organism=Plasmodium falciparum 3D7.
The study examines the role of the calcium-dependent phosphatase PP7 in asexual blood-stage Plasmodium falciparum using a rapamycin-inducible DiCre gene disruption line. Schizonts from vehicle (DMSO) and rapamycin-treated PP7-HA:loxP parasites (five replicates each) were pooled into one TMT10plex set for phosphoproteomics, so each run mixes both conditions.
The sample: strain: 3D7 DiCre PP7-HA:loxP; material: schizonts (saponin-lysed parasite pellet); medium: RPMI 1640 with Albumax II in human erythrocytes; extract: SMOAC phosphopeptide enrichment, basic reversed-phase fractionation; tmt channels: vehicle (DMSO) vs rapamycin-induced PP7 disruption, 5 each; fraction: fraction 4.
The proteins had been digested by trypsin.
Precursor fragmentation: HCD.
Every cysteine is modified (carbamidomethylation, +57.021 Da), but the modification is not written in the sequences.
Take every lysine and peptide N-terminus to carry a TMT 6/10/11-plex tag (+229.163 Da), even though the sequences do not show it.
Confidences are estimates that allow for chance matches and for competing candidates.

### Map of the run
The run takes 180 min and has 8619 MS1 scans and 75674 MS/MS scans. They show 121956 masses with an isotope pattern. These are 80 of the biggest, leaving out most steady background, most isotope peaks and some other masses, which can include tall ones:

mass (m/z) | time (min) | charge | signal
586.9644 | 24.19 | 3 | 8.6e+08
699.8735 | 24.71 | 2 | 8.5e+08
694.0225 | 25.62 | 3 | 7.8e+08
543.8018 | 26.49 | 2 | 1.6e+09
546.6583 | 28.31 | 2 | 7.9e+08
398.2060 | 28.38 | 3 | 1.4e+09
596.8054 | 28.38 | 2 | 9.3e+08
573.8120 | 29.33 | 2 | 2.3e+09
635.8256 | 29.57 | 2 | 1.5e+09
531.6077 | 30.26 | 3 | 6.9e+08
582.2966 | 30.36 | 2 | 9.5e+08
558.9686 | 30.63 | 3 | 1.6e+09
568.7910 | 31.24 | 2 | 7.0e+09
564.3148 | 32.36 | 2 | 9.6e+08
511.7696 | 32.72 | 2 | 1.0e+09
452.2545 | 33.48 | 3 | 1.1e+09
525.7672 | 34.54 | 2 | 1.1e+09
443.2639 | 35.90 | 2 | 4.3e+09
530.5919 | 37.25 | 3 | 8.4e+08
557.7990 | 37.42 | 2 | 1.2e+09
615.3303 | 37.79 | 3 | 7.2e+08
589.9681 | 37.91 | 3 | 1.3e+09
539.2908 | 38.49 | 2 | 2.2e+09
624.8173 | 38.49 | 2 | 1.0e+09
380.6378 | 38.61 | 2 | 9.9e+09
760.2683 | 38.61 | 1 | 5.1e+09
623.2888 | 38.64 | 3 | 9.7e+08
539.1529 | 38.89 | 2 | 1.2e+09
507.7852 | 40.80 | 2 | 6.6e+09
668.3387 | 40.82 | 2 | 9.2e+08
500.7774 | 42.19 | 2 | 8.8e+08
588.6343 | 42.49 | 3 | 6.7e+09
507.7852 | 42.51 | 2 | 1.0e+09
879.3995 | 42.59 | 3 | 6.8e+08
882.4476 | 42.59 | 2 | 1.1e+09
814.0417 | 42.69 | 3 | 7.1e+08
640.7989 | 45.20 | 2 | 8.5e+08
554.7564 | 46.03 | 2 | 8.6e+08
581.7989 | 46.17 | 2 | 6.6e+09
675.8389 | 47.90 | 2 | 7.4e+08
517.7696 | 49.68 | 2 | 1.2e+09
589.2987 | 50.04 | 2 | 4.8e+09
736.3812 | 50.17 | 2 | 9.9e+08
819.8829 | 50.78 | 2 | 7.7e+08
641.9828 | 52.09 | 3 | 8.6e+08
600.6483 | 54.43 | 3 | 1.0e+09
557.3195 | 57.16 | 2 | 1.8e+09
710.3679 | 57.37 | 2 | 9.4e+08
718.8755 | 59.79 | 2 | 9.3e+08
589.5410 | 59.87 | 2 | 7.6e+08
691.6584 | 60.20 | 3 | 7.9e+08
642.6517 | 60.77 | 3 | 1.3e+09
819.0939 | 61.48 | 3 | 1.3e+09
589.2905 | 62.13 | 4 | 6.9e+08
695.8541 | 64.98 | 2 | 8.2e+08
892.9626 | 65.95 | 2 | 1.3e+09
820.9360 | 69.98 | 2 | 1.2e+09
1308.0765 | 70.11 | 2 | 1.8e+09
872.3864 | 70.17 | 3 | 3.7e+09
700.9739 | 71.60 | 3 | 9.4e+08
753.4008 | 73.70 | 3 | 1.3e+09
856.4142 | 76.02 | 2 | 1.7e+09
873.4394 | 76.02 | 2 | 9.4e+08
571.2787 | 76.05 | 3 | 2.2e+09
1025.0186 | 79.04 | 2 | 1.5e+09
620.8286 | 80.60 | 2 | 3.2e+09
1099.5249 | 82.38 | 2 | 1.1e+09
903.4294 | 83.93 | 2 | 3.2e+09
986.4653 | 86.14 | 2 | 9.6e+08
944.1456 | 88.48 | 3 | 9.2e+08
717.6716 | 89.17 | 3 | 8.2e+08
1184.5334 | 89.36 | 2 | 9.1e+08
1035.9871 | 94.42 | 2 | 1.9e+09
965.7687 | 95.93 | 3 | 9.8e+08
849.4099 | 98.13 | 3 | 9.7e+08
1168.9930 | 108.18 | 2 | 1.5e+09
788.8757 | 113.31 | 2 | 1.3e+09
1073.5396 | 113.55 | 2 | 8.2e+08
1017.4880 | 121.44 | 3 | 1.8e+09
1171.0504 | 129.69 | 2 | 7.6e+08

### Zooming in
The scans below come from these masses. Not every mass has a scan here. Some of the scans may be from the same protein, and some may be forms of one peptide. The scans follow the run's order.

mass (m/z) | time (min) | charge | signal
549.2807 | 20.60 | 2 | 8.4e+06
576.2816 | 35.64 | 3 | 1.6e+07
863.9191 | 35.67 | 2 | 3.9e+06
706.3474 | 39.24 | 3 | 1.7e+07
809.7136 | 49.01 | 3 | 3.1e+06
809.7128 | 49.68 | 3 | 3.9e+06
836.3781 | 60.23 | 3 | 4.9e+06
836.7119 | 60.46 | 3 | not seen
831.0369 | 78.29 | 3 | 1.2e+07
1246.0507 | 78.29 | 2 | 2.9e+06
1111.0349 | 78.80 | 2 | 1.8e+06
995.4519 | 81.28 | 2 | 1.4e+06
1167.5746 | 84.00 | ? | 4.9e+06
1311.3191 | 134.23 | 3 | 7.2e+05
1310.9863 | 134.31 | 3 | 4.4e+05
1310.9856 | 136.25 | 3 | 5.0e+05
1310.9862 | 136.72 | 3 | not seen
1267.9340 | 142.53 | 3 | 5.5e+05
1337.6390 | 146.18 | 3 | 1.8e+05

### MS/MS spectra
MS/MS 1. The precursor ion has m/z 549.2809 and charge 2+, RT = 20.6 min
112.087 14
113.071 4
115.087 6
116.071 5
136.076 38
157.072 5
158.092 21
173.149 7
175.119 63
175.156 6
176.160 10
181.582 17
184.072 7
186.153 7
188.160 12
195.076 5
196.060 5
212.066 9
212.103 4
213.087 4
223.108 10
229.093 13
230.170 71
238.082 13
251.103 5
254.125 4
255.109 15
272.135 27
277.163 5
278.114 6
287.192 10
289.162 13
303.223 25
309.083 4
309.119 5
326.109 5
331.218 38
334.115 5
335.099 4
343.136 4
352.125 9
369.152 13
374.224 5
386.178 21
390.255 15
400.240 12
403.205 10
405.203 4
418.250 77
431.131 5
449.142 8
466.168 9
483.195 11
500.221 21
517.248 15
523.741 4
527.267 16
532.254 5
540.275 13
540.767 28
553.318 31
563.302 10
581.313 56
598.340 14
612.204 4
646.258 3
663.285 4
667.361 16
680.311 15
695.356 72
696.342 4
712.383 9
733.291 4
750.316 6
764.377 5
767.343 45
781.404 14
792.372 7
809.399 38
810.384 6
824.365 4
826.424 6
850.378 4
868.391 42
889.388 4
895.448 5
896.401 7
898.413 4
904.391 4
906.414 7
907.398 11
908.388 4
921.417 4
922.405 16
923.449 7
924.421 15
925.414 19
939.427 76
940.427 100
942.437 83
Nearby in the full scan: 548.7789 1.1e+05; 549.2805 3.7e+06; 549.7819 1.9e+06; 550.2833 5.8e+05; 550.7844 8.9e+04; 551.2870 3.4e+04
Labelled peaks: {"175.119": "y1", "289.162": "y2", "403.205": "y3", "517.248": "y4", "680.311": "y5", "767.343": "y6", "331.218": "b1", "418.250": "b2", "581.313": "b3", "695.356": "b4", "809.399": "b5", "923.449": "b6", "158.092": "y1-NH3", "272.135": "y2-NH3", "386.178": "y3-NH3", "500.221": "y4-NH3", "663.285": "y5-NH3", "750.316": "y6-NH3", "400.240": "b2-H2O", "563.302": "b3-H2O", "792.372": "b5-NH3", "906.414": "b6-NH3", "303.223": "a1", "390.255": "a2", "553.318": "a3", "667.361": "a4", "781.404": "a5", "895.448": "a6", "540.275": "prec-H2O++", "540.767": "prec-NH3++", "223.108": "internal-SY-CO", "229.093": "internal-NN", "251.103": "internal-SY", "278.114": "internal-YN", "343.136": "internal-NNN", "112.087": "immonium R-NH3", "136.076": "immonium Y", "230.170": "cleaved tag"}
Top candidate: TSYNNNR (99%)
From: FACT complex subunit SSRP1 (PF3D7_1441400, Q8IL56)

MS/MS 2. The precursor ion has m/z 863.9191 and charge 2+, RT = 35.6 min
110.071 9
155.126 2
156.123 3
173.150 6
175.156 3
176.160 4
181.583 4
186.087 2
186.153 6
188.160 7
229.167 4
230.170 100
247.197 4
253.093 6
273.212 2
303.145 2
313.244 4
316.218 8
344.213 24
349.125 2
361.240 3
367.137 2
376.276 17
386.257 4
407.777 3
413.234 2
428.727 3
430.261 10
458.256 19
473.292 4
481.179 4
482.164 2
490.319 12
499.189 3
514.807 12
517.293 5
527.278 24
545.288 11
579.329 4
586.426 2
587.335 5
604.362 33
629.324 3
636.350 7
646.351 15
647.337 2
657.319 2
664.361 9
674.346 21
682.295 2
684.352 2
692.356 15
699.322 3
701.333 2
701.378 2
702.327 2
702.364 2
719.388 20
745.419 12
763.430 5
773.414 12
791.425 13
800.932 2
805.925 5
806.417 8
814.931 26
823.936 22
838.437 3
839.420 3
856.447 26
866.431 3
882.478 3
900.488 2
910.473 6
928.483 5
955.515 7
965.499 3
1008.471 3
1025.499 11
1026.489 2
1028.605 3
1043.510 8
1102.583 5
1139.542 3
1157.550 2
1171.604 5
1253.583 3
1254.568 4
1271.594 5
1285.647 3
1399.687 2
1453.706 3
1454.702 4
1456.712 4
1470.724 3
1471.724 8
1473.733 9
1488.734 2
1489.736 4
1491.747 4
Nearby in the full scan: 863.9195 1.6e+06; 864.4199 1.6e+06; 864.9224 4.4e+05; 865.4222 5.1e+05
Labelled peaks: {"376.276": "y1", "490.319": "y2", "604.362": "y3", "719.388": "y4", "856.447": "y5", "428.727": "y5++", "955.515": "y6", "1102.583": "y7", "344.213": "b1", "458.256": "b2", "473.292": "y2-NH3", "587.335": "y3-NH3", "701.378": "y4-H2O", "702.364": "y4-NH3", "838.437": "y5-H2O", "839.420": "y5-NH3", "1171.604": "y8-H3PO4", "1285.647": "y9-H3PO4", "527.278": "b3-H3PO4", "674.346": "b4-H3PO4", "773.414": "b5-H3PO4", "910.473": "b6-H3PO4", "1025.499": "b7-H3PO4", "1139.542": "b8-H3PO4", "1253.583": "b9-H3PO4", "316.218": "a1", "430.261": "a2", "814.931": "prec-H3PO4++", "253.093": "internal-HD", "367.137": "internal-HDN", "481.179": "internal-HDNN", "110.071": "immonium H", "230.170": "cleaved tag"}
Top candidate: NNS[Phospho]FVHDNNK (99%)
From: Uncharacterized protein (PF3D7_1238500, Q8I538)

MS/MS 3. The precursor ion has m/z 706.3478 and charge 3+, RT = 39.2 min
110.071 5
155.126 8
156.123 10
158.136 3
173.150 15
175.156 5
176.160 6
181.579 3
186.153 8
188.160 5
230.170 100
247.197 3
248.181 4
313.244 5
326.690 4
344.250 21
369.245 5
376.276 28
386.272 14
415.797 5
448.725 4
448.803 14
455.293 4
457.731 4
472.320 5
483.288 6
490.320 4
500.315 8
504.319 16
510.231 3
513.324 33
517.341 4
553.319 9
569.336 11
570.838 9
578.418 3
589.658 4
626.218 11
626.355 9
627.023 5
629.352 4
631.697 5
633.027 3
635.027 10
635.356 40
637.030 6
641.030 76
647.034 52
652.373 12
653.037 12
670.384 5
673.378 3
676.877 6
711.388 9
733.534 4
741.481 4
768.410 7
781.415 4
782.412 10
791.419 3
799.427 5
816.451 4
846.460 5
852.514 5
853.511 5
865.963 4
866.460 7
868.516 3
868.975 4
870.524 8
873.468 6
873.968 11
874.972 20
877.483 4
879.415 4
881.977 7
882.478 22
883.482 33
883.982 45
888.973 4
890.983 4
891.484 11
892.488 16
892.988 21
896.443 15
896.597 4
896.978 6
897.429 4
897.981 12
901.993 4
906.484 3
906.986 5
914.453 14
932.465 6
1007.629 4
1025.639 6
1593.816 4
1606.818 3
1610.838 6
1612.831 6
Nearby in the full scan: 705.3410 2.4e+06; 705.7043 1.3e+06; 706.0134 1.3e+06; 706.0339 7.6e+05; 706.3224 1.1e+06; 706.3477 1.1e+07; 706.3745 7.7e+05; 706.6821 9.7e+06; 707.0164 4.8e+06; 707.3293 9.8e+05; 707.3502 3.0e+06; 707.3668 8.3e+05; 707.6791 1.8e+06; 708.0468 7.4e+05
Labelled peaks: {"376.276": "y1", "733.534": "y2", "896.597": "y3", "448.803": "y3++", "1025.639": "y4", "513.324": "y4++", "570.838": "y5++", "635.356": "y6++", "386.272": "b1", "500.315": "b2", "1007.629": "y4-H2O", "504.319": "y4-H2O++", "626.355": "y6-H2O++", "676.877": "y7-H3PO4++", "483.288": "b2-NH3", "569.336": "b3-H3PO4", "472.320": "a2", "230.170": "cleaved tag"}
Top candidate: RNS[Phospho]T[Phospho]EDEYKK (98%)
From: Uncharacterized protein (PF3D7_1238500, Q8I538)

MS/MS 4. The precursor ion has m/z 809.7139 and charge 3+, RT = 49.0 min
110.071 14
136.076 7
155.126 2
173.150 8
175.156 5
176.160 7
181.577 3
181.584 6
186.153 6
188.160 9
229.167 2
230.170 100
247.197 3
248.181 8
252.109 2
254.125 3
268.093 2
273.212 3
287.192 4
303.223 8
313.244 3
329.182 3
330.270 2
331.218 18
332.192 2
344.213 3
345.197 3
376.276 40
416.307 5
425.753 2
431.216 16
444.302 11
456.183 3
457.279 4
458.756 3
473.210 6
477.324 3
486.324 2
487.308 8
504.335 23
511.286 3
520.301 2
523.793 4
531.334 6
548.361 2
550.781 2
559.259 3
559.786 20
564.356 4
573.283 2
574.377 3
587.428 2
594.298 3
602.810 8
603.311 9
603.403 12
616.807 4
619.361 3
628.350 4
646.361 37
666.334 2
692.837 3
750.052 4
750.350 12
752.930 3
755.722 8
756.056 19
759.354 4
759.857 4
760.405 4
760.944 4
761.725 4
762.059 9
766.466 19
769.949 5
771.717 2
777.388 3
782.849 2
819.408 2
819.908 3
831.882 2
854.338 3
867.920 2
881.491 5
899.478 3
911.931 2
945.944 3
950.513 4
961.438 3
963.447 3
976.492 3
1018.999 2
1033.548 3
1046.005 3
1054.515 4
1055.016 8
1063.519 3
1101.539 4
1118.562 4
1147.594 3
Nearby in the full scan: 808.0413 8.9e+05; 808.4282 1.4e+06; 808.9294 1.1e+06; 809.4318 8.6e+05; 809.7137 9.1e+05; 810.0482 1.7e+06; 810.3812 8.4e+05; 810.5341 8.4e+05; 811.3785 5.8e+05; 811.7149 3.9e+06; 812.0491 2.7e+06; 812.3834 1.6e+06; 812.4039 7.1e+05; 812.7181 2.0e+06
Labelled peaks: {"376.276": "y1", "504.335": "y2", "603.403": "y3", "766.466": "y4", "881.491": "y5", "331.218": "b1", "444.302": "b2", "531.334": "b3", "646.361": "b4", "760.405": "b5", "458.756": "b6++", "1118.562": "b8", "559.786": "b8++", "616.807": "b9++", "486.324": "y2-H2O", "487.308": "y2-NH3", "950.513": "y6-H3PO4", "628.350": "b4-H2O", "899.478": "b6-NH3", "1101.539": "b8-NH3", "550.781": "b8-H2O++", "303.223": "a1", "416.307": "a2", "473.210": "internal-SDNR", "136.076": "immonium Y", "230.170": "cleaved tag"}
Top candidate: TISDNRSDNM[Oxidation]S[Phospho]DYVQK (99%)
From: Uncharacterized protein (PF3D7_1238500, Q8I538)

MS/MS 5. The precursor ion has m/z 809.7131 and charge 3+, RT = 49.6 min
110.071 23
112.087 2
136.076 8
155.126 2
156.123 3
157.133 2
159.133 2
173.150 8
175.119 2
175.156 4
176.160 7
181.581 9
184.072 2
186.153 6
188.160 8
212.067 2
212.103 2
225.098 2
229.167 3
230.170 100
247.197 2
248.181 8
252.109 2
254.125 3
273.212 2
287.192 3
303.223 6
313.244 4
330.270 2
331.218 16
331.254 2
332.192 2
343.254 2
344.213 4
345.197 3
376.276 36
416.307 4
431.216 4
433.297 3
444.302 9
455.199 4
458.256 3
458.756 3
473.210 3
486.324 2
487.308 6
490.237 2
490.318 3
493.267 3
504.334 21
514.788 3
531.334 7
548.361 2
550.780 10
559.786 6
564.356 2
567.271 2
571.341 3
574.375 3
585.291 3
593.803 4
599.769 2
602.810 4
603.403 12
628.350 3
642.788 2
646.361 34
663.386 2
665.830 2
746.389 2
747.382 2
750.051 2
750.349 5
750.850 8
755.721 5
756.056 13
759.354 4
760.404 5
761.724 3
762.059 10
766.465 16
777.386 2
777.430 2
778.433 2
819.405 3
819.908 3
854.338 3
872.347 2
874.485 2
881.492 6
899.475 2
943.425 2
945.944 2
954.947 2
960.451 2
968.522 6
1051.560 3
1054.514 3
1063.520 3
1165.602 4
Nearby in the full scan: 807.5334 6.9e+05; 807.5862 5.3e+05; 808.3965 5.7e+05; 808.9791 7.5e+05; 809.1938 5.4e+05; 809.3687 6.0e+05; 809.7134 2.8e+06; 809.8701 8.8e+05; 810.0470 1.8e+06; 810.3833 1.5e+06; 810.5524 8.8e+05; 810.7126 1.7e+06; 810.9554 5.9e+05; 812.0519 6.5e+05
The same precursor as scan 4. A modification may sit on another residue here, which would move the fragments between the two sites. Shared peaks include scan 4's b4, b5, b6++, y1, y2, y3, y4 and y5.
Labelled peaks: {"376.276": "y1", "504.334": "y2", "603.403": "y3", "766.465": "y4", "881.492": "y5", "968.522": "y6", "331.218": "b1", "444.302": "b2", "531.334": "b3", "646.361": "b4", "760.404": "b5", "458.756": "b6++", "599.769": "b8++", "486.324": "y2-H2O", "487.308": "y2-NH3", "1051.560": "y7-CH4SO", "1165.602": "y8-CH4SO", "943.425": "y14-H3PO4++", "628.350": "b4-H2O", "899.475": "b6-NH3", "493.267": "b7-H3PO4++", "550.780": "b8-H3PO4++", "303.223": "a1", "416.307": "a2", "473.210": "internal-SDNR", "112.087": "immonium R-NH3", "136.076": "immonium Y", "230.170": "cleaved tag"}
Top candidate: TISDNRS[Phospho]DNM[Oxidation]SDYVQK (99%)
From: Uncharacterized protein (PF3D7_1238500, Q8I538)

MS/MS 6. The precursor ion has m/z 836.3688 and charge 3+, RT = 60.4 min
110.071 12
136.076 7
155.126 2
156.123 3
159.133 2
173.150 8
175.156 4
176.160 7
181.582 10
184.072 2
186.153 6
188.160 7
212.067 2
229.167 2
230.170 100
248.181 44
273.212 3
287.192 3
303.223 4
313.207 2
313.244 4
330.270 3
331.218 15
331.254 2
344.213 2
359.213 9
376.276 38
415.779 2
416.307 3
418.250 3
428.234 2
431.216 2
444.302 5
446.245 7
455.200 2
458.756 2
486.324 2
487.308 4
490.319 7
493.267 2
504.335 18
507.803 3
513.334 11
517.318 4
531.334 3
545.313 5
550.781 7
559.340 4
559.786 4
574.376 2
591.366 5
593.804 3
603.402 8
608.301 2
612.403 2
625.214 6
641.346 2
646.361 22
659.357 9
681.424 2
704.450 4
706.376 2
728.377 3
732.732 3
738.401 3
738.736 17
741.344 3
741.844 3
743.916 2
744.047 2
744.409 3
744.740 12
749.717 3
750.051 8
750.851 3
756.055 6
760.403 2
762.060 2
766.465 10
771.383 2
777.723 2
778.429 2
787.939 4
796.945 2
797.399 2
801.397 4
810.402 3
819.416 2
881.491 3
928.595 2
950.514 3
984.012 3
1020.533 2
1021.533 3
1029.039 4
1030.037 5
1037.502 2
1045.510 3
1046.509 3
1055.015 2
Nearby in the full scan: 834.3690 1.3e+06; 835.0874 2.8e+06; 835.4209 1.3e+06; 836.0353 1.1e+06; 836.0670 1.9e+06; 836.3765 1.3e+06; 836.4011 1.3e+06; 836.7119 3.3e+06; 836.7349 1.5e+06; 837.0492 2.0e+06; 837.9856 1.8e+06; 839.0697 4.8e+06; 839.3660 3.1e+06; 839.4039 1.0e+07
Relative to scan 4, the neutral mass is about 79.96 Da heavier. The peaks in common include scan 4's b4, b5, b6++, y1, y2, y3, y4 and y5.
Labelled peaks: {"376.276": "y1", "504.335": "y2", "603.402": "y3", "766.465": "y4", "881.491": "y5", "331.218": "b1", "444.302": "b2", "531.334": "b3", "646.361": "b4", "760.403": "b5", "458.756": "b6++", "486.324": "y2-H2O", "487.308": "y2-NH3", "950.514": "y6-H3PO4", "493.267": "b7-H3PO4++", "550.781": "b8-H3PO4++", "303.223": "a1", "416.307": "a2", "136.076": "immonium Y", "230.170": "cleaved tag"}
Top candidate: TISDNRS[Phospho]DNM[Oxidation]S[Phospho]DYVQK (99%)
From: Uncharacterized protein (PF3D7_1238500, Q8I538)

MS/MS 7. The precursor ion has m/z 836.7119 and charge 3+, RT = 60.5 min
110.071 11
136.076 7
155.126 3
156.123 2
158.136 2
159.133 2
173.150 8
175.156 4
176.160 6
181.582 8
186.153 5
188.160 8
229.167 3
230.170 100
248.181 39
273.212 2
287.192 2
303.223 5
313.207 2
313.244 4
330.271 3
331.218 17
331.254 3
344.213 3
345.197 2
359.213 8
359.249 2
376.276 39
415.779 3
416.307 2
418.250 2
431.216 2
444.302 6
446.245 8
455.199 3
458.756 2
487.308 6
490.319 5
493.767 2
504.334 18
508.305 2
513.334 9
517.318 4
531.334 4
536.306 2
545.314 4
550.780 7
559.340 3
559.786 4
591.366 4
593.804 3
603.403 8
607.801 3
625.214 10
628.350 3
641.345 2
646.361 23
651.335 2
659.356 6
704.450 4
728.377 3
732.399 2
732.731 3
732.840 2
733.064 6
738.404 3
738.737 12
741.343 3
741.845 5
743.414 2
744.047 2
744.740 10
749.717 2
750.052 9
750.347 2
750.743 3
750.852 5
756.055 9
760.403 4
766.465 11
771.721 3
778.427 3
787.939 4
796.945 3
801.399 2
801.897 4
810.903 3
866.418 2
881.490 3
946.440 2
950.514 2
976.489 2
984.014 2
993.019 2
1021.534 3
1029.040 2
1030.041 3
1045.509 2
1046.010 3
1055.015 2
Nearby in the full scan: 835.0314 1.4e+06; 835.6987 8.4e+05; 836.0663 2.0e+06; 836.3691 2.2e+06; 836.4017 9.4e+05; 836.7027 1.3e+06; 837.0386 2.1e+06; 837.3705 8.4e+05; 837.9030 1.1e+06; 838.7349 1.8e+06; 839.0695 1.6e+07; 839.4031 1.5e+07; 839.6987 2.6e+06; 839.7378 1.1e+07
Labelled peaks: {"376.276": "y1", "504.334": "y2", "603.403": "y3", "766.465": "y4", "881.490": "y5", "331.218": "b1", "444.302": "b2", "531.334": "b3", "646.361": "b4", "760.403": "b5", "458.756": "b6++", "359.249": "y1-NH3", "487.308": "y2-NH3", "950.514": "y6-H3PO4", "628.350": "b4-H2O", "550.780": "b8-H3PO4++", "607.801": "b9-H3PO4++", "303.223": "a1", "416.307": "a2", "136.076": "immonium Y", "230.170": "cleaved tag"}
Top candidate: TISDNRS[Phospho]DNM[Oxidation]S[Phospho]DYVQK selected as M+1 (90%)
From: Uncharacterized protein (PF3D7_1238500, Q8I538)

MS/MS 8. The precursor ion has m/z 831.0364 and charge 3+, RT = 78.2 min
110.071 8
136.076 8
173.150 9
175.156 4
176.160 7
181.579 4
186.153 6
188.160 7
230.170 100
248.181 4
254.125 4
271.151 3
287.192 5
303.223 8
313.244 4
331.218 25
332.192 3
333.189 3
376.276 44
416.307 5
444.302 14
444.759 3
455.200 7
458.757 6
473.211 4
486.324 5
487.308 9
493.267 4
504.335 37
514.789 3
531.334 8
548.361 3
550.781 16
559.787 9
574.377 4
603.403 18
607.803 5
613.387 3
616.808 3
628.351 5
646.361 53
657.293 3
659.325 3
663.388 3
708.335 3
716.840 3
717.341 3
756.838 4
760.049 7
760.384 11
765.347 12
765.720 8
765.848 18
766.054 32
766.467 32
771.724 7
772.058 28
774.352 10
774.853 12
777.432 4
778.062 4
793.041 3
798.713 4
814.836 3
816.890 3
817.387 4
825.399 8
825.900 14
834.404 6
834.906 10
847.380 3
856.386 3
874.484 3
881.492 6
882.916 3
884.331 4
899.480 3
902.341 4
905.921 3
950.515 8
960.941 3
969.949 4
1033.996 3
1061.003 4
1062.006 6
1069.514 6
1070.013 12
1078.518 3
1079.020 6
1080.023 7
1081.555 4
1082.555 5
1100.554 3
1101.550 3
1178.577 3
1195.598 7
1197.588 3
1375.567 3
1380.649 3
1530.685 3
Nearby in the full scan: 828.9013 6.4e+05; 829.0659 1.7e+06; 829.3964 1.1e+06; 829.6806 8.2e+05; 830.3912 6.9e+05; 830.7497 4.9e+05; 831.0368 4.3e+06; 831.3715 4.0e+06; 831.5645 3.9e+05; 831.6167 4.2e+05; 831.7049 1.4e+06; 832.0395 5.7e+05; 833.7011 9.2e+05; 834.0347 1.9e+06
Against scan 6, the neutral mass is about 16.00 Da lighter. The peaks in common include scan 6's b3, b4, b6++, y1, y2, y3, y4 and y5.
Labelled peaks: {"376.276": "y1", "504.335": "y2", "603.403": "y3", "766.467": "y4", "881.492": "y5", "331.218": "b1", "444.302": "b2", "531.334": "b3", "646.361": "b4", "458.757": "b6++", "486.324": "y2-H2O", "487.308": "y2-NH3", "950.515": "y6-H3PO4", "1081.555": "y7-H3PO4", "1195.598": "y8-H3PO4", "628.351": "b4-H2O", "899.480": "b6-NH3", "493.267": "b7-H3PO4++", "1100.554": "b8-H3PO4", "550.781": "b8-H3PO4++", "607.803": "b9-H3PO4++", "303.223": "a1", "416.307": "a2", "473.211": "internal-SDNR", "136.076": "immonium Y", "230.170": "cleaved tag", "1082.555": "y7-H3PO4 iso1", "1101.550": "b8-H3PO4 iso1"}
Top candidate: TISDNRS[Phospho]DNMS[Phospho]DYVQK (99%)
From: Uncharacterized protein (PF3D7_1238500, Q8I538)

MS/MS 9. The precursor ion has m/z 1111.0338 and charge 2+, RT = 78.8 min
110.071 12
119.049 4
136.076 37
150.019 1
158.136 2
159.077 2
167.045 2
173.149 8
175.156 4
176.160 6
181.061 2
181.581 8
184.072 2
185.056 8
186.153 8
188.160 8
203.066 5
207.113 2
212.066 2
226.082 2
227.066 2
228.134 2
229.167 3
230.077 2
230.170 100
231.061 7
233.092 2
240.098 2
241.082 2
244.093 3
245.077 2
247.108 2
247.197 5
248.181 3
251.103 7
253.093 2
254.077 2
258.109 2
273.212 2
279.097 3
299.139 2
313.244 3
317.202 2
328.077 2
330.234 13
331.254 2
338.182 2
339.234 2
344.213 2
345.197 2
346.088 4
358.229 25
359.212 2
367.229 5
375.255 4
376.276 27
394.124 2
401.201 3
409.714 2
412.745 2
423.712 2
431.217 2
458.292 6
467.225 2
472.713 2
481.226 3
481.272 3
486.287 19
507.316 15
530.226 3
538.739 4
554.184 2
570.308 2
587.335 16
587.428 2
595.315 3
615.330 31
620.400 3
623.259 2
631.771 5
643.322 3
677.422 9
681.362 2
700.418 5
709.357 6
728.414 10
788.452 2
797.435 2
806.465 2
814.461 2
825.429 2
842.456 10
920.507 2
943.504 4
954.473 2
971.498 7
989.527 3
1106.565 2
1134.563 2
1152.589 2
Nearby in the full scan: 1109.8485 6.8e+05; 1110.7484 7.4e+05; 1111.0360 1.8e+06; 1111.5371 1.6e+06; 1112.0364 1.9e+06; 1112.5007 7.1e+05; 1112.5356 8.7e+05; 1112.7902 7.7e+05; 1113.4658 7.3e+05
Labelled peaks: {"376.276": "y1", "507.316": "y2", "620.400": "y3", "677.422": "y4", "806.465": "y5", "920.507": "y6", "358.229": "b1", "486.287": "b2", "615.330": "b3", "728.414": "b4", "842.456": "b5", "971.498": "b6", "1134.563": "b7", "788.452": "y5-H2O", "989.527": "y7-H3PO4", "1152.589": "y8-H3PO4", "825.429": "b5-NH3", "954.473": "b6-NH3", "330.234": "a1", "458.292": "a2", "587.335": "a3", "700.418": "a4", "814.461": "a5", "943.504": "a6", "1106.565": "a7", "226.082": "internal-NE-H2O", "228.134": "internal-IN", "240.098": "internal-QE-H2O", "244.093": "internal-NE", "258.109": "internal-QE", "136.076": "immonium Y", "230.170": "cleaved tag"}
Top candidate: QQEINEYS[Phospho]NEGIMK (99%)
From: Uncharacterized protein (PF3D7_1238500, Q8I538)

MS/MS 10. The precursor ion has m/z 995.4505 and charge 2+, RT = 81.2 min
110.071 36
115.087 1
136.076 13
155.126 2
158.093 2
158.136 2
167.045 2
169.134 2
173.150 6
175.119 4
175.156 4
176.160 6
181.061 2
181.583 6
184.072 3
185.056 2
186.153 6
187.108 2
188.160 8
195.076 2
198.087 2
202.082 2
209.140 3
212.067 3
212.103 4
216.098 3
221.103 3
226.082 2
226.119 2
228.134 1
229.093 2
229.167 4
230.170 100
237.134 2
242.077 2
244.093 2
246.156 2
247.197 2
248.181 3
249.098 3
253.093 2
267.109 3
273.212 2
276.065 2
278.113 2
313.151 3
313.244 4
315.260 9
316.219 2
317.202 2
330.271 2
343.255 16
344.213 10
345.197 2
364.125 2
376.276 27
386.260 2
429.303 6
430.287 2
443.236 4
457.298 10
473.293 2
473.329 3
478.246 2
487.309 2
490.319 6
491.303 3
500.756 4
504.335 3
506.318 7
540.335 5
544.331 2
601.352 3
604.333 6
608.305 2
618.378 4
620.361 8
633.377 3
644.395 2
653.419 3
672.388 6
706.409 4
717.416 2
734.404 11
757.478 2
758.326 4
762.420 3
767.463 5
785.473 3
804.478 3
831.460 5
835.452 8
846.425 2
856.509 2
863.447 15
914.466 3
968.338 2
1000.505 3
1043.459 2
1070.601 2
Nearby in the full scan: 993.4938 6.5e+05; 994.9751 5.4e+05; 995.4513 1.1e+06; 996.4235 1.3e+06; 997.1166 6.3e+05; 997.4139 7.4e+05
Labelled peaks: {"175.119": "y1", "246.156": "y2", "343.255": "b1", "430.287": "b2", "544.331": "b3", "672.388": "b4", "785.473": "b5", "856.509": "b6", "1070.601": "b8", "158.093": "y1-NH3", "767.463": "b5-H2O", "315.260": "a1", "644.395": "a4", "757.478": "a5", "230.170": "cleaved tag"}
Top candidate: ISNQIAVDM[Oxidation]S[Phospho]DNMAR (50%); else ISNQIAVDMS[Phospho]DNM[Oxidation]AR (40%)
Too few site-determining ions to place the modification firmly.
From: Uncharacterized protein (PF3D7_1238500, Q8I538)

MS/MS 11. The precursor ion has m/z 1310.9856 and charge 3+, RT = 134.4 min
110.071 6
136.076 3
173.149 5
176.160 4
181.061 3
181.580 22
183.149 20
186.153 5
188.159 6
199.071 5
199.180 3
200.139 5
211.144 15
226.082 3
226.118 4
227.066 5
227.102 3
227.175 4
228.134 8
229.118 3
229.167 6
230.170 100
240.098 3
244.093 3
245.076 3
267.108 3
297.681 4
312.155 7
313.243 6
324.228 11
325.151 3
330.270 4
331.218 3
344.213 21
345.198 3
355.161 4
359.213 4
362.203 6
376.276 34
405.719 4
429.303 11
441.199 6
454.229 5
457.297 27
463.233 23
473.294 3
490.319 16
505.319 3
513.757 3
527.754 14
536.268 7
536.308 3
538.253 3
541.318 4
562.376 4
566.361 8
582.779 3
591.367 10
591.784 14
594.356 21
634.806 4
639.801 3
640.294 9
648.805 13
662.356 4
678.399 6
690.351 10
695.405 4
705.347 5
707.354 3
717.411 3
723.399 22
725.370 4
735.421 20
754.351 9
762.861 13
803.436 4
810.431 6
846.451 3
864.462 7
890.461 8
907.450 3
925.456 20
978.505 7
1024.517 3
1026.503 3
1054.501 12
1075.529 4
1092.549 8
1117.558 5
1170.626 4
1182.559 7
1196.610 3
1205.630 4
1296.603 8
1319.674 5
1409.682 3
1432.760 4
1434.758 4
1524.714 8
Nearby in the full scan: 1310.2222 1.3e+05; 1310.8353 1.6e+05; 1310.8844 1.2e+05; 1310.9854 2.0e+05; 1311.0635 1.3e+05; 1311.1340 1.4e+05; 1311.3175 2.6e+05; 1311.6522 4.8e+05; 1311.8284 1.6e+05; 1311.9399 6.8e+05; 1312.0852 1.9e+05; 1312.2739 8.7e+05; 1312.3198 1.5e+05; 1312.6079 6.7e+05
Labelled peaks: {"376.276": "y1", "490.319": "y2", "591.367": "y3", "678.399": "y4", "735.421": "y5", "864.462": "y6", "978.505": "y7", "1092.549": "y8", "1205.630": "y9", "1319.674": "y10", "1432.760": "y11", "344.213": "b1", "457.297": "b2", "594.356": "b3", "297.681": "b3++", "723.399": "b4", "362.203": "b4++", "810.431": "b5", "405.719": "b5++", "925.456": "b6", "463.233": "b6++", "1054.501": "b7", "527.754": "b7++", "1182.559": "b8", "591.784": "b8++", "1296.603": "b9", "648.805": "b9++", "1409.682": "b10", "705.347": "b10++", "1524.714": "b11", "762.861": "b11++", "473.294": "y2-NH3", "717.411": "y5-H2O", "846.451": "y6-H2O", "1075.529": "y8-NH3", "907.450": "b6-H2O", "454.229": "b6-H2O++", "582.779": "b8-H2O++", "639.801": "b9-H2O++", "640.294": "b9-NH3++", "754.351": "b11-NH3++", "429.303": "a2", "566.361": "a3", "695.405": "a4", "1026.503": "a7", "183.149": "internal-PI-CO", "199.180": "internal-IL-CO", "200.139": "internal-NI-CO", "211.144": "internal-PI", "226.082": "internal-NE-H2O", "227.066": "internal-DE-H2O", "227.102": "internal-EP", "227.175": "internal-IL", "228.134": "internal-NI", "229.118": "internal-ID", "244.093": "internal-NE", "245.076": "internal-DE", "267.108": "internal-HE", "324.228": "internal-PIL", "110.071": "immonium H", "230.170": "cleaved tag"}
Top candidate: NLHESDEQNIDILT[Phospho]DEPILLNLNNEGSTNK (99%)
From: Uncharacterized protein (PF3D7_1238500, Q8I538)

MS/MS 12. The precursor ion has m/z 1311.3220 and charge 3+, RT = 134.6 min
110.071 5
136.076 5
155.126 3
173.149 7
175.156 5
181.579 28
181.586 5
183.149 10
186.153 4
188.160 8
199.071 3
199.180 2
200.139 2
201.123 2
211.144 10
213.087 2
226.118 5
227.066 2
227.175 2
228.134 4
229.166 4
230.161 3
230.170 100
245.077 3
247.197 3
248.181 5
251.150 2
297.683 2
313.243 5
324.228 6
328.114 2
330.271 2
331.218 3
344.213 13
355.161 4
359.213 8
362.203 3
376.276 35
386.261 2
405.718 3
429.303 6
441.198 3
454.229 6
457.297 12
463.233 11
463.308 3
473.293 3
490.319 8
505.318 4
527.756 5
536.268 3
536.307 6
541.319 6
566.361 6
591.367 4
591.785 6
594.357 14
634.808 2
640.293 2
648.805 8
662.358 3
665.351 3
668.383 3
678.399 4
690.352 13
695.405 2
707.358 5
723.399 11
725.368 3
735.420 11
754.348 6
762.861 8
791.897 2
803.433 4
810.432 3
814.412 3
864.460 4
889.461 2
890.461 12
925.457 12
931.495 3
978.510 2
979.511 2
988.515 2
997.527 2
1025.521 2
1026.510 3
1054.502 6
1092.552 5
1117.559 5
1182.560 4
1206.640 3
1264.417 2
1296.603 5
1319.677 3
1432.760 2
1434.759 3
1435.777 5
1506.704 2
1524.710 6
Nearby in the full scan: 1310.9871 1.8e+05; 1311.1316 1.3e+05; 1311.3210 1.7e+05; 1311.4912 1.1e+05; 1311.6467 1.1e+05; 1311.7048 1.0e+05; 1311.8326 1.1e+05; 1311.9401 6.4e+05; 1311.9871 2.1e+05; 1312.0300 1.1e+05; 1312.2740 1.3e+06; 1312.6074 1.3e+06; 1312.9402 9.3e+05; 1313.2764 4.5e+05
Labelled peaks: {"376.276": "y1", "490.319": "y2", "591.367": "y3", "678.399": "y4", "735.420": "y5", "864.460": "y6", "978.510": "y7", "1092.552": "y8", "1319.677": "y10", "1432.760": "y11", "344.213": "b1", "457.297": "b2", "594.357": "b3", "297.683": "b3++", "723.399": "b4", "362.203": "b4++", "810.432": "b5", "405.718": "b5++", "925.457": "b6", "463.233": "b6++", "1054.502": "b7", "527.756": "b7++", "1182.560": "b8", "591.785": "b8++", "1296.603": "b9", "648.805": "b9++", "1524.710": "b11", "762.861": "b11++", "473.293": "y2-NH3", "454.229": "b6-H2O++", "640.293": "b9-NH3++", "1506.704": "b11-H2O", "754.348": "b11-NH3++", "429.303": "a2", "566.361": "a3", "695.405": "a4", "1026.510": "a7", "183.149": "internal-PI-CO", "199.180": "internal-IL-CO", "200.139": "internal-NI-CO", "211.144": "internal-PI", "227.066": "internal-DE-H2O", "227.175": "internal-IL", "228.134": "internal-NI", "245.077": "internal-DE", "251.150": "internal-LH", "324.228": "internal-PIL", "110.071": "immonium H", "230.170": "cleaved tag", "979.511": "y7 iso1"}
Top candidate: NLHESDEQNIDILT[Phospho]DEPILLNLNNEGSTNK selected as M+1 (99%)
From: Uncharacterized protein (PF3D7_1238500, Q8I538)

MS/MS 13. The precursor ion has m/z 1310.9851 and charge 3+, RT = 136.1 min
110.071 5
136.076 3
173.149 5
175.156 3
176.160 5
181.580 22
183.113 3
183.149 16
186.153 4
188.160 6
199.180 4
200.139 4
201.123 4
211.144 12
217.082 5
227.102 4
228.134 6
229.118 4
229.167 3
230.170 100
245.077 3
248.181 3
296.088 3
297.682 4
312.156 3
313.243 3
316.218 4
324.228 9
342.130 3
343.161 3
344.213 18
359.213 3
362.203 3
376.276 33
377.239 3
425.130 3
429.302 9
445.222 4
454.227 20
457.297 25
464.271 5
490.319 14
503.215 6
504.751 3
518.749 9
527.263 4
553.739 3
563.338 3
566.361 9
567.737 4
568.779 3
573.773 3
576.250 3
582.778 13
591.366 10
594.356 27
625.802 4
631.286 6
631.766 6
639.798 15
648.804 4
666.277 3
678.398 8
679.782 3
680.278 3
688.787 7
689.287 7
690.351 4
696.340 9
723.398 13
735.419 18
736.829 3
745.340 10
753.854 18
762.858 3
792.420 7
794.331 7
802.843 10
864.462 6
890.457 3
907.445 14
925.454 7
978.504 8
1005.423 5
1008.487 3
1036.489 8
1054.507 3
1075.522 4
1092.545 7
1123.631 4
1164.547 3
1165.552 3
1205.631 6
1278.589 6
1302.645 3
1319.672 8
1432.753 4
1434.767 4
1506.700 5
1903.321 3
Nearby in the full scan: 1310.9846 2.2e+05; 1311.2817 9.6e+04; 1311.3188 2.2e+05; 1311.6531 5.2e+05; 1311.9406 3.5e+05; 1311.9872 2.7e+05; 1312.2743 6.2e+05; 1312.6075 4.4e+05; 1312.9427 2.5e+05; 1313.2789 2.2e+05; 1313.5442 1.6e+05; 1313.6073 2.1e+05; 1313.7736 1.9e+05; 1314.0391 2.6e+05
Same precursor as scan 11, but 2 min later. A modification may sit on another residue here, which would move the fragments between the two sites. Shared peaks include that scan's y4, y5, y6, y7, y8, y9, y10 and y11.
Labelled peaks: {"376.276": "y1", "490.319": "y2", "591.366": "y3", "678.398": "y4", "735.419": "y5", "864.462": "y6", "978.504": "y7", "1092.545": "y8", "1205.631": "y9", "1319.672": "y10", "1432.753": "y11", "344.213": "b1", "457.297": "b2", "594.356": "b3", "297.682": "b3++", "723.398": "b4", "362.203": "b4++", "1005.423": "b6", "503.215": "b6++", "567.737": "b7++", "631.766": "b8++", "688.787": "b9++", "802.843": "b11++", "1075.522": "y8-NH3", "1302.645": "y10-NH3", "792.420": "b5-H3PO4", "907.445": "b6-H3PO4", "454.227": "b6-H3PO4++", "1036.489": "b7-H3PO4", "518.749": "b7-H3PO4++", "1164.547": "b8-H3PO4", "582.778": "b8-H3PO4++", "1278.589": "b9-H3PO4", "639.798": "b9-H3PO4++", "679.782": "b9-H2O++", "680.278": "b9-NH3++", "696.340": "b10-H3PO4++", "1506.700": "b11-H3PO4", "753.854": "b11-H3PO4++", "794.331": "b11-NH3++", "316.218": "a1", "429.302": "a2", "566.361": "a3", "183.149": "internal-PI-CO", "200.139": "internal-NI-CO", "201.123": "internal-ID-CO", "211.144": "internal-PI", "217.082": "internal-TD", "227.102": "internal-EP", "228.134": "internal-NI", "229.118": "internal-ID", "245.077": "internal-DE", "324.228": "internal-PIL", "342.130": "internal-DEP", "343.161": "internal-NID", "110.071": "immonium H", "230.170": "cleaved tag", "689.287": "b9++ iso1", "1165.552": "b8-H3PO4 iso1"}
Top candidate: NLHES[Phospho]DEQNIDILTDEPILLNLNNEGSTNK (99%)
From: Uncharacterized protein (PF3D7_1238500, Q8I538)

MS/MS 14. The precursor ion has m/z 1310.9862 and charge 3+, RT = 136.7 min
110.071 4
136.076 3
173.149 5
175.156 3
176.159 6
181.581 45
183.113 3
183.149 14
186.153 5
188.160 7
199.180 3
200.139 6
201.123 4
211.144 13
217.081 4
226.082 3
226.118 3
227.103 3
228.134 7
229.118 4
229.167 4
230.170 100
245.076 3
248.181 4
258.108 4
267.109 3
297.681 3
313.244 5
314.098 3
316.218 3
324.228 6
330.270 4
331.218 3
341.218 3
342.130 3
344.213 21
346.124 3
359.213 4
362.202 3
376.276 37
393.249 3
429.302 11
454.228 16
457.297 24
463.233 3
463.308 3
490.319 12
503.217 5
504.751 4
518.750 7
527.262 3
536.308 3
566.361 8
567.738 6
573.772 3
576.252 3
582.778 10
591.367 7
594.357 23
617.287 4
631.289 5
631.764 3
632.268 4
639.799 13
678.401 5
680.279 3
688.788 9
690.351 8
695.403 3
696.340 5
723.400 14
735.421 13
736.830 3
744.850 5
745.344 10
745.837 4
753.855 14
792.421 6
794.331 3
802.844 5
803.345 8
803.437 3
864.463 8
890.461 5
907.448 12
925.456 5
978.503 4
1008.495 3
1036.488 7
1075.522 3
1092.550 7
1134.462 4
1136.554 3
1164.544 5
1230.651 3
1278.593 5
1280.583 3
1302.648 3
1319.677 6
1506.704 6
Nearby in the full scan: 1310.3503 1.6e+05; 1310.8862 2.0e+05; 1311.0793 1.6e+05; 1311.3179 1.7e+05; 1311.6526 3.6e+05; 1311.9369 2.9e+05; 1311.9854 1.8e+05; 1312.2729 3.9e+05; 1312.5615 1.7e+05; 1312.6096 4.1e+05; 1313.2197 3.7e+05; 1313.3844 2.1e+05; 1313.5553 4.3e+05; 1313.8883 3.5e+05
Same precursor as scan 11, but 2 min later. A modification may sit on another residue here, which would move the fragments between the two sites. Recurring here: that scan's y2, y3, y4, y5, y6, y7, y8 and y10.
Labelled peaks: {"376.276": "y1", "490.319": "y2", "591.367": "y3", "678.401": "y4", "735.421": "y5", "864.463": "y6", "978.503": "y7", "1092.550": "y8", "1319.677": "y10", "344.213": "b1", "457.297": "b2", "594.357": "b3", "297.681": "b3++", "723.400": "b4", "362.202": "b4++", "503.217": "b6++", "1134.462": "b7", "567.738": "b7++", "631.764": "b8++", "688.788": "b9++", "802.844": "b11++", "359.213": "y5-H2O++", "1075.522": "y8-NH3", "1302.648": "y10-NH3", "792.421": "b5-H3PO4", "907.448": "b6-H3PO4", "454.228": "b6-H3PO4++", "1036.488": "b7-H3PO4", "518.750": "b7-H3PO4++", "1164.544": "b8-H3PO4", "582.778": "b8-H3PO4++", "1278.593": "b9-H3PO4", "639.799": "b9-H3PO4++", "680.279": "b9-NH3++", "696.340": "b10-H3PO4++", "1506.704": "b11-H3PO4", "753.855": "b11-H3PO4++", "794.331": "b11-NH3++", "316.218": "a1", "429.302": "a2", "566.361": "a3", "695.403": "a4", "183.149": "internal-PI-CO", "200.139": "internal-NI-CO", "201.123": "internal-ID-CO", "211.144": "internal-PI", "217.081": "internal-TD", "227.103": "internal-EP", "228.134": "internal-NI", "229.118": "internal-ID", "245.076": "internal-DE", "258.108": "internal-EQ", "267.109": "internal-HE", "324.228": "internal-PIL", "341.218": "internal-LLN", "342.130": "internal-DEP", "346.124": "internal-TDE", "110.071": "immonium H", "230.170": "cleaved tag", "803.345": "b11++ iso1"}
Top candidate: NLHES[Phospho]DEQNIDILTDEPILLNLNNEGSTNK (99%)
From: Uncharacterized protein (PF3D7_1238500, Q8I538)

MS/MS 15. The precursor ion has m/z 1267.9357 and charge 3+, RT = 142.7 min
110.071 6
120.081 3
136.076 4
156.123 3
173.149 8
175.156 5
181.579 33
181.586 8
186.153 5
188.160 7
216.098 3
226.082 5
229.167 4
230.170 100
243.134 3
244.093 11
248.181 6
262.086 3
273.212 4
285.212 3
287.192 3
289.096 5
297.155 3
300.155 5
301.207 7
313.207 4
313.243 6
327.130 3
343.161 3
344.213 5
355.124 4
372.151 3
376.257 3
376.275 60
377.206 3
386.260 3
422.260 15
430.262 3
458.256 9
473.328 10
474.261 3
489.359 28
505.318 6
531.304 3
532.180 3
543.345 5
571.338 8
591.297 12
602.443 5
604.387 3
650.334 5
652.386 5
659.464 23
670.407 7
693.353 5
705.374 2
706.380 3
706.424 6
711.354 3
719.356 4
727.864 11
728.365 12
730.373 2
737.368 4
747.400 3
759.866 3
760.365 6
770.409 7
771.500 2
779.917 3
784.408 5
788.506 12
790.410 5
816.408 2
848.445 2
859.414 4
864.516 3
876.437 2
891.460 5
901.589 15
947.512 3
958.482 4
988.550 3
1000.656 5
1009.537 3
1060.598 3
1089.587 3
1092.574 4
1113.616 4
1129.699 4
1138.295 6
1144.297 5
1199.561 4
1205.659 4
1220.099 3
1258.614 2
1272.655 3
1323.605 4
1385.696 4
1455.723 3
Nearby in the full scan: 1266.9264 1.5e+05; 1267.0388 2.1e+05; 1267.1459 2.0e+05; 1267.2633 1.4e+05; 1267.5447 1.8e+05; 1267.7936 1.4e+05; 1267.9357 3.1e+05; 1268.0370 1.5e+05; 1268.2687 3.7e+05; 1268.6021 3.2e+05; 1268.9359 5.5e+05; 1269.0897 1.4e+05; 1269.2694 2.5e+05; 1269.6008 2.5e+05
Labelled peaks: {"376.275": "y1", "489.359": "y2", "602.443": "y3", "659.464": "y4", "788.506": "y5", "901.589": "y6", "1000.656": "y7", "1129.699": "y8", "377.206": "b1", "300.155": "internal-LEG", "343.161": "internal-VNE", "372.151": "internal-QNE", "532.180": "internal-CQNE", "136.076": "immonium Y", "230.170": "cleaved tag"}
Top candidate: M[Oxidation]Y[Phospho]DREVLSNNSIVNET[Phospho]CQNEVLEGILK (30%); else M[Oxidation]Y[Phospho]DREVLSNNS[Phospho]IVNETCQNEVLEGILK (20%); else M[Oxidation]YDREVLSNNS[Phospho]IVNET[Phospho]CQNEVLEGILK (15%); else M[Oxidation]YDREVLS[Phospho]NNS[Phospho]IVNETCQNEVLEGILK (10%)
Too few site-determining ions to place the modification firmly.
From: Uncharacterized protein (PF3D7_1238500, Q8I538), if the peptide is right

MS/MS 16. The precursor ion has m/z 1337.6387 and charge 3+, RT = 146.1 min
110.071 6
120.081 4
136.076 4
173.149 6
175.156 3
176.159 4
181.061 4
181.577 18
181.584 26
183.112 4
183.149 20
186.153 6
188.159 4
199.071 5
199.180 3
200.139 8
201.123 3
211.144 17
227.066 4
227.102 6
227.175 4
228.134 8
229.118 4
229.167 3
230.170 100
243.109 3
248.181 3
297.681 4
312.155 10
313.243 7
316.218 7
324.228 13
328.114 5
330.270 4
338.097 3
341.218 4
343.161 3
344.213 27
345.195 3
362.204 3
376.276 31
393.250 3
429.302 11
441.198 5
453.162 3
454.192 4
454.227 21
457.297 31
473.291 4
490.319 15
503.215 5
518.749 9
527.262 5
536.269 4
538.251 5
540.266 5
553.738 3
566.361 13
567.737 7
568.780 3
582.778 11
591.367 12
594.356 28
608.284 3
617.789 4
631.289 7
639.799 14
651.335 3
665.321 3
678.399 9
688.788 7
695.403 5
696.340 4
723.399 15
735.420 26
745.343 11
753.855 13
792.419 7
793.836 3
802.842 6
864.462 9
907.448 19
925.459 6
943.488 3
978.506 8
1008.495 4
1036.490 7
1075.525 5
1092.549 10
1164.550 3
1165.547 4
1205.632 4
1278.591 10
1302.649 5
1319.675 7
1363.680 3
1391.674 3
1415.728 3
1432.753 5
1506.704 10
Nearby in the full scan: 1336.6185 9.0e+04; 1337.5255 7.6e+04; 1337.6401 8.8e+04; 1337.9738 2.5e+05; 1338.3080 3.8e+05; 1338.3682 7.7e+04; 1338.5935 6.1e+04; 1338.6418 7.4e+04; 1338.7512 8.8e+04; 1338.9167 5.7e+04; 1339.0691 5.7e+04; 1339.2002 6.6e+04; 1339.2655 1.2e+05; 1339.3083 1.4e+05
Relative to scan 14, this peptide measures about 79.96 Da heavier. The peaks in common include scan 14's y2, y3, y4, y5, y6, y7, y8 and y10.
Labelled peaks: {"376.276": "y1", "490.319": "y2", "591.367": "y3", "678.399": "y4", "735.420": "y5", "864.462": "y6", "978.506": "y7", "1092.549": "y8", "1205.632": "y9", "1319.675": "y10", "1432.753": "y11", "344.213": "b1", "457.297": "b2", "594.356": "b3", "297.681": "b3++", "723.399": "b4", "362.204": "b4++", "503.215": "b6++", "567.737": "b7++", "688.788": "b9++", "802.842": "b11++", "473.291": "y2-NH3", "1075.525": "y8-NH3", "1302.649": "y10-NH3", "651.335": "y10-H2O++", "1415.728": "y11-NH3", "792.419": "b5-H3PO4", "907.448": "b6-H3PO4", "454.227": "b6-H3PO4++", "1036.490": "b7-H3PO4", "518.749": "b7-H3PO4++", "1164.550": "b8-H3PO4", "582.778": "b8-H3PO4++", "1278.591": "b9-H3PO4", "639.799": "b9-H3PO4++", "1391.674": "b10-H3PO4", "696.340": "b10-H3PO4++", "1506.704": "b11-H3PO4", "753.855": "b11-H3PO4++", "793.836": "b11-H2O++", "316.218": "a1", "429.302": "a2", "566.361": "a3", "695.403": "a4", "183.149": "internal-PI-CO", "199.180": "internal-IL-CO", "200.139": "internal-NI-CO", "201.123": "internal-ID-CO", "211.144": "internal-PI", "227.102": "internal-EP", "227.175": "internal-IL", "228.134": "internal-NI", "229.118": "internal-ID", "243.109": "internal-QN", "324.228": "internal-PIL", "341.218": "internal-LLN", "343.161": "internal-NID", "110.071": "immonium H", "230.170": "cleaved tag", "1165.547": "b8-H3PO4 iso1"}
Top candidate: NLHES[Phospho]DEQNIDILT[Phospho]DEPILLNLNNEGSTNK (99%)
From: Uncharacterized protein (PF3D7_1238500, Q8I538)

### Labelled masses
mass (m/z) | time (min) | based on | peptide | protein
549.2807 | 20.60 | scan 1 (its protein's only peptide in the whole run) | TSYNNNR | FACT complex subunit SSRP1 (Q8IL56) (rests on one peptide)
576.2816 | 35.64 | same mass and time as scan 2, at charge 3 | NNS[Phospho]FVHDNNK | Uncharacterized protein (Q8I538)
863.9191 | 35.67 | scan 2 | NNS[Phospho]FVHDNNK | Uncharacterized protein (Q8I538)
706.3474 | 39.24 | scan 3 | RNS[Phospho]T[Phospho]EDEYKK | Uncharacterized protein (Q8I538)
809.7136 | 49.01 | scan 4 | TISDNRSDNM[Oxidation]S[Phospho]DYVQK | Uncharacterized protein (Q8I538)
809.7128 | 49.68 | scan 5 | TISDNRS[Phospho]DNM[Oxidation]SDYVQK | Uncharacterized protein (Q8I538)
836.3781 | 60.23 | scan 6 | TISDNRS[Phospho]DNM[Oxidation]S[Phospho]DYVQK | Uncharacterized protein (Q8I538)
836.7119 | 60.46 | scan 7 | TISDNRS[Phospho]DNM[Oxidation]S[Phospho]DYVQK selected as M+1 | Uncharacterized protein (Q8I538)
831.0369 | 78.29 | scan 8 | TISDNRS[Phospho]DNMS[Phospho]DYVQK | Uncharacterized protein (Q8I538)
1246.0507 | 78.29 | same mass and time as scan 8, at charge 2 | TISDNRS[Phospho]DNMS[Phospho]DYVQK | Uncharacterized protein (Q8I538)
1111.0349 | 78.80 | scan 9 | QQEINEYS[Phospho]NEGIMK | Uncharacterized protein (Q8I538)
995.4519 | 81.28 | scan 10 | ISNQIAVDM[Oxidation]S[Phospho]DNMAR (site uncertain) | Uncharacterized protein (Q8I538)
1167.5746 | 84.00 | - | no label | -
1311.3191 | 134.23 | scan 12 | NLHESDEQNIDILT[Phospho]DEPILLNLNNEGSTNK selected as M+1 | Uncharacterized protein (Q8I538)
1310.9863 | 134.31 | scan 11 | NLHESDEQNIDILT[Phospho]DEPILLNLNNEGSTNK | Uncharacterized protein (Q8I538)
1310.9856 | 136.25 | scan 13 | NLHES[Phospho]DEQNIDILTDEPILLNLNNEGSTNK | Uncharacterized protein (Q8I538)
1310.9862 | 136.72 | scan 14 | NLHES[Phospho]DEQNIDILTDEPILLNLNNEGSTNK | Uncharacterized protein (Q8I538)
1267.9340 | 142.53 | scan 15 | M[Oxidation]Y[Phospho]DREVLSNNSIVNET[Phospho]CQNEVLEGILK (only a guess) | Uncharacterized protein (Q8I538), if the peptide is right
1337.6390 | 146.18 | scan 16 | NLHES[Phospho]DEQNIDILT[Phospho]DEPILLNLNNEGSTNK | Uncharacterized protein (Q8I538)

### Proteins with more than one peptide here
- Scans 2, 3, 4, 5, 6, 7, 8, 9, 10, 11, 12, 13, 14 and 16: 6 peptides of Uncharacterized protein (PF3D7_1238500, Q8I538). These scans cover residues 573-582, 689-728, 945-975 and 1081-1094 of its 1812 residues. Scan 15 may belong here too.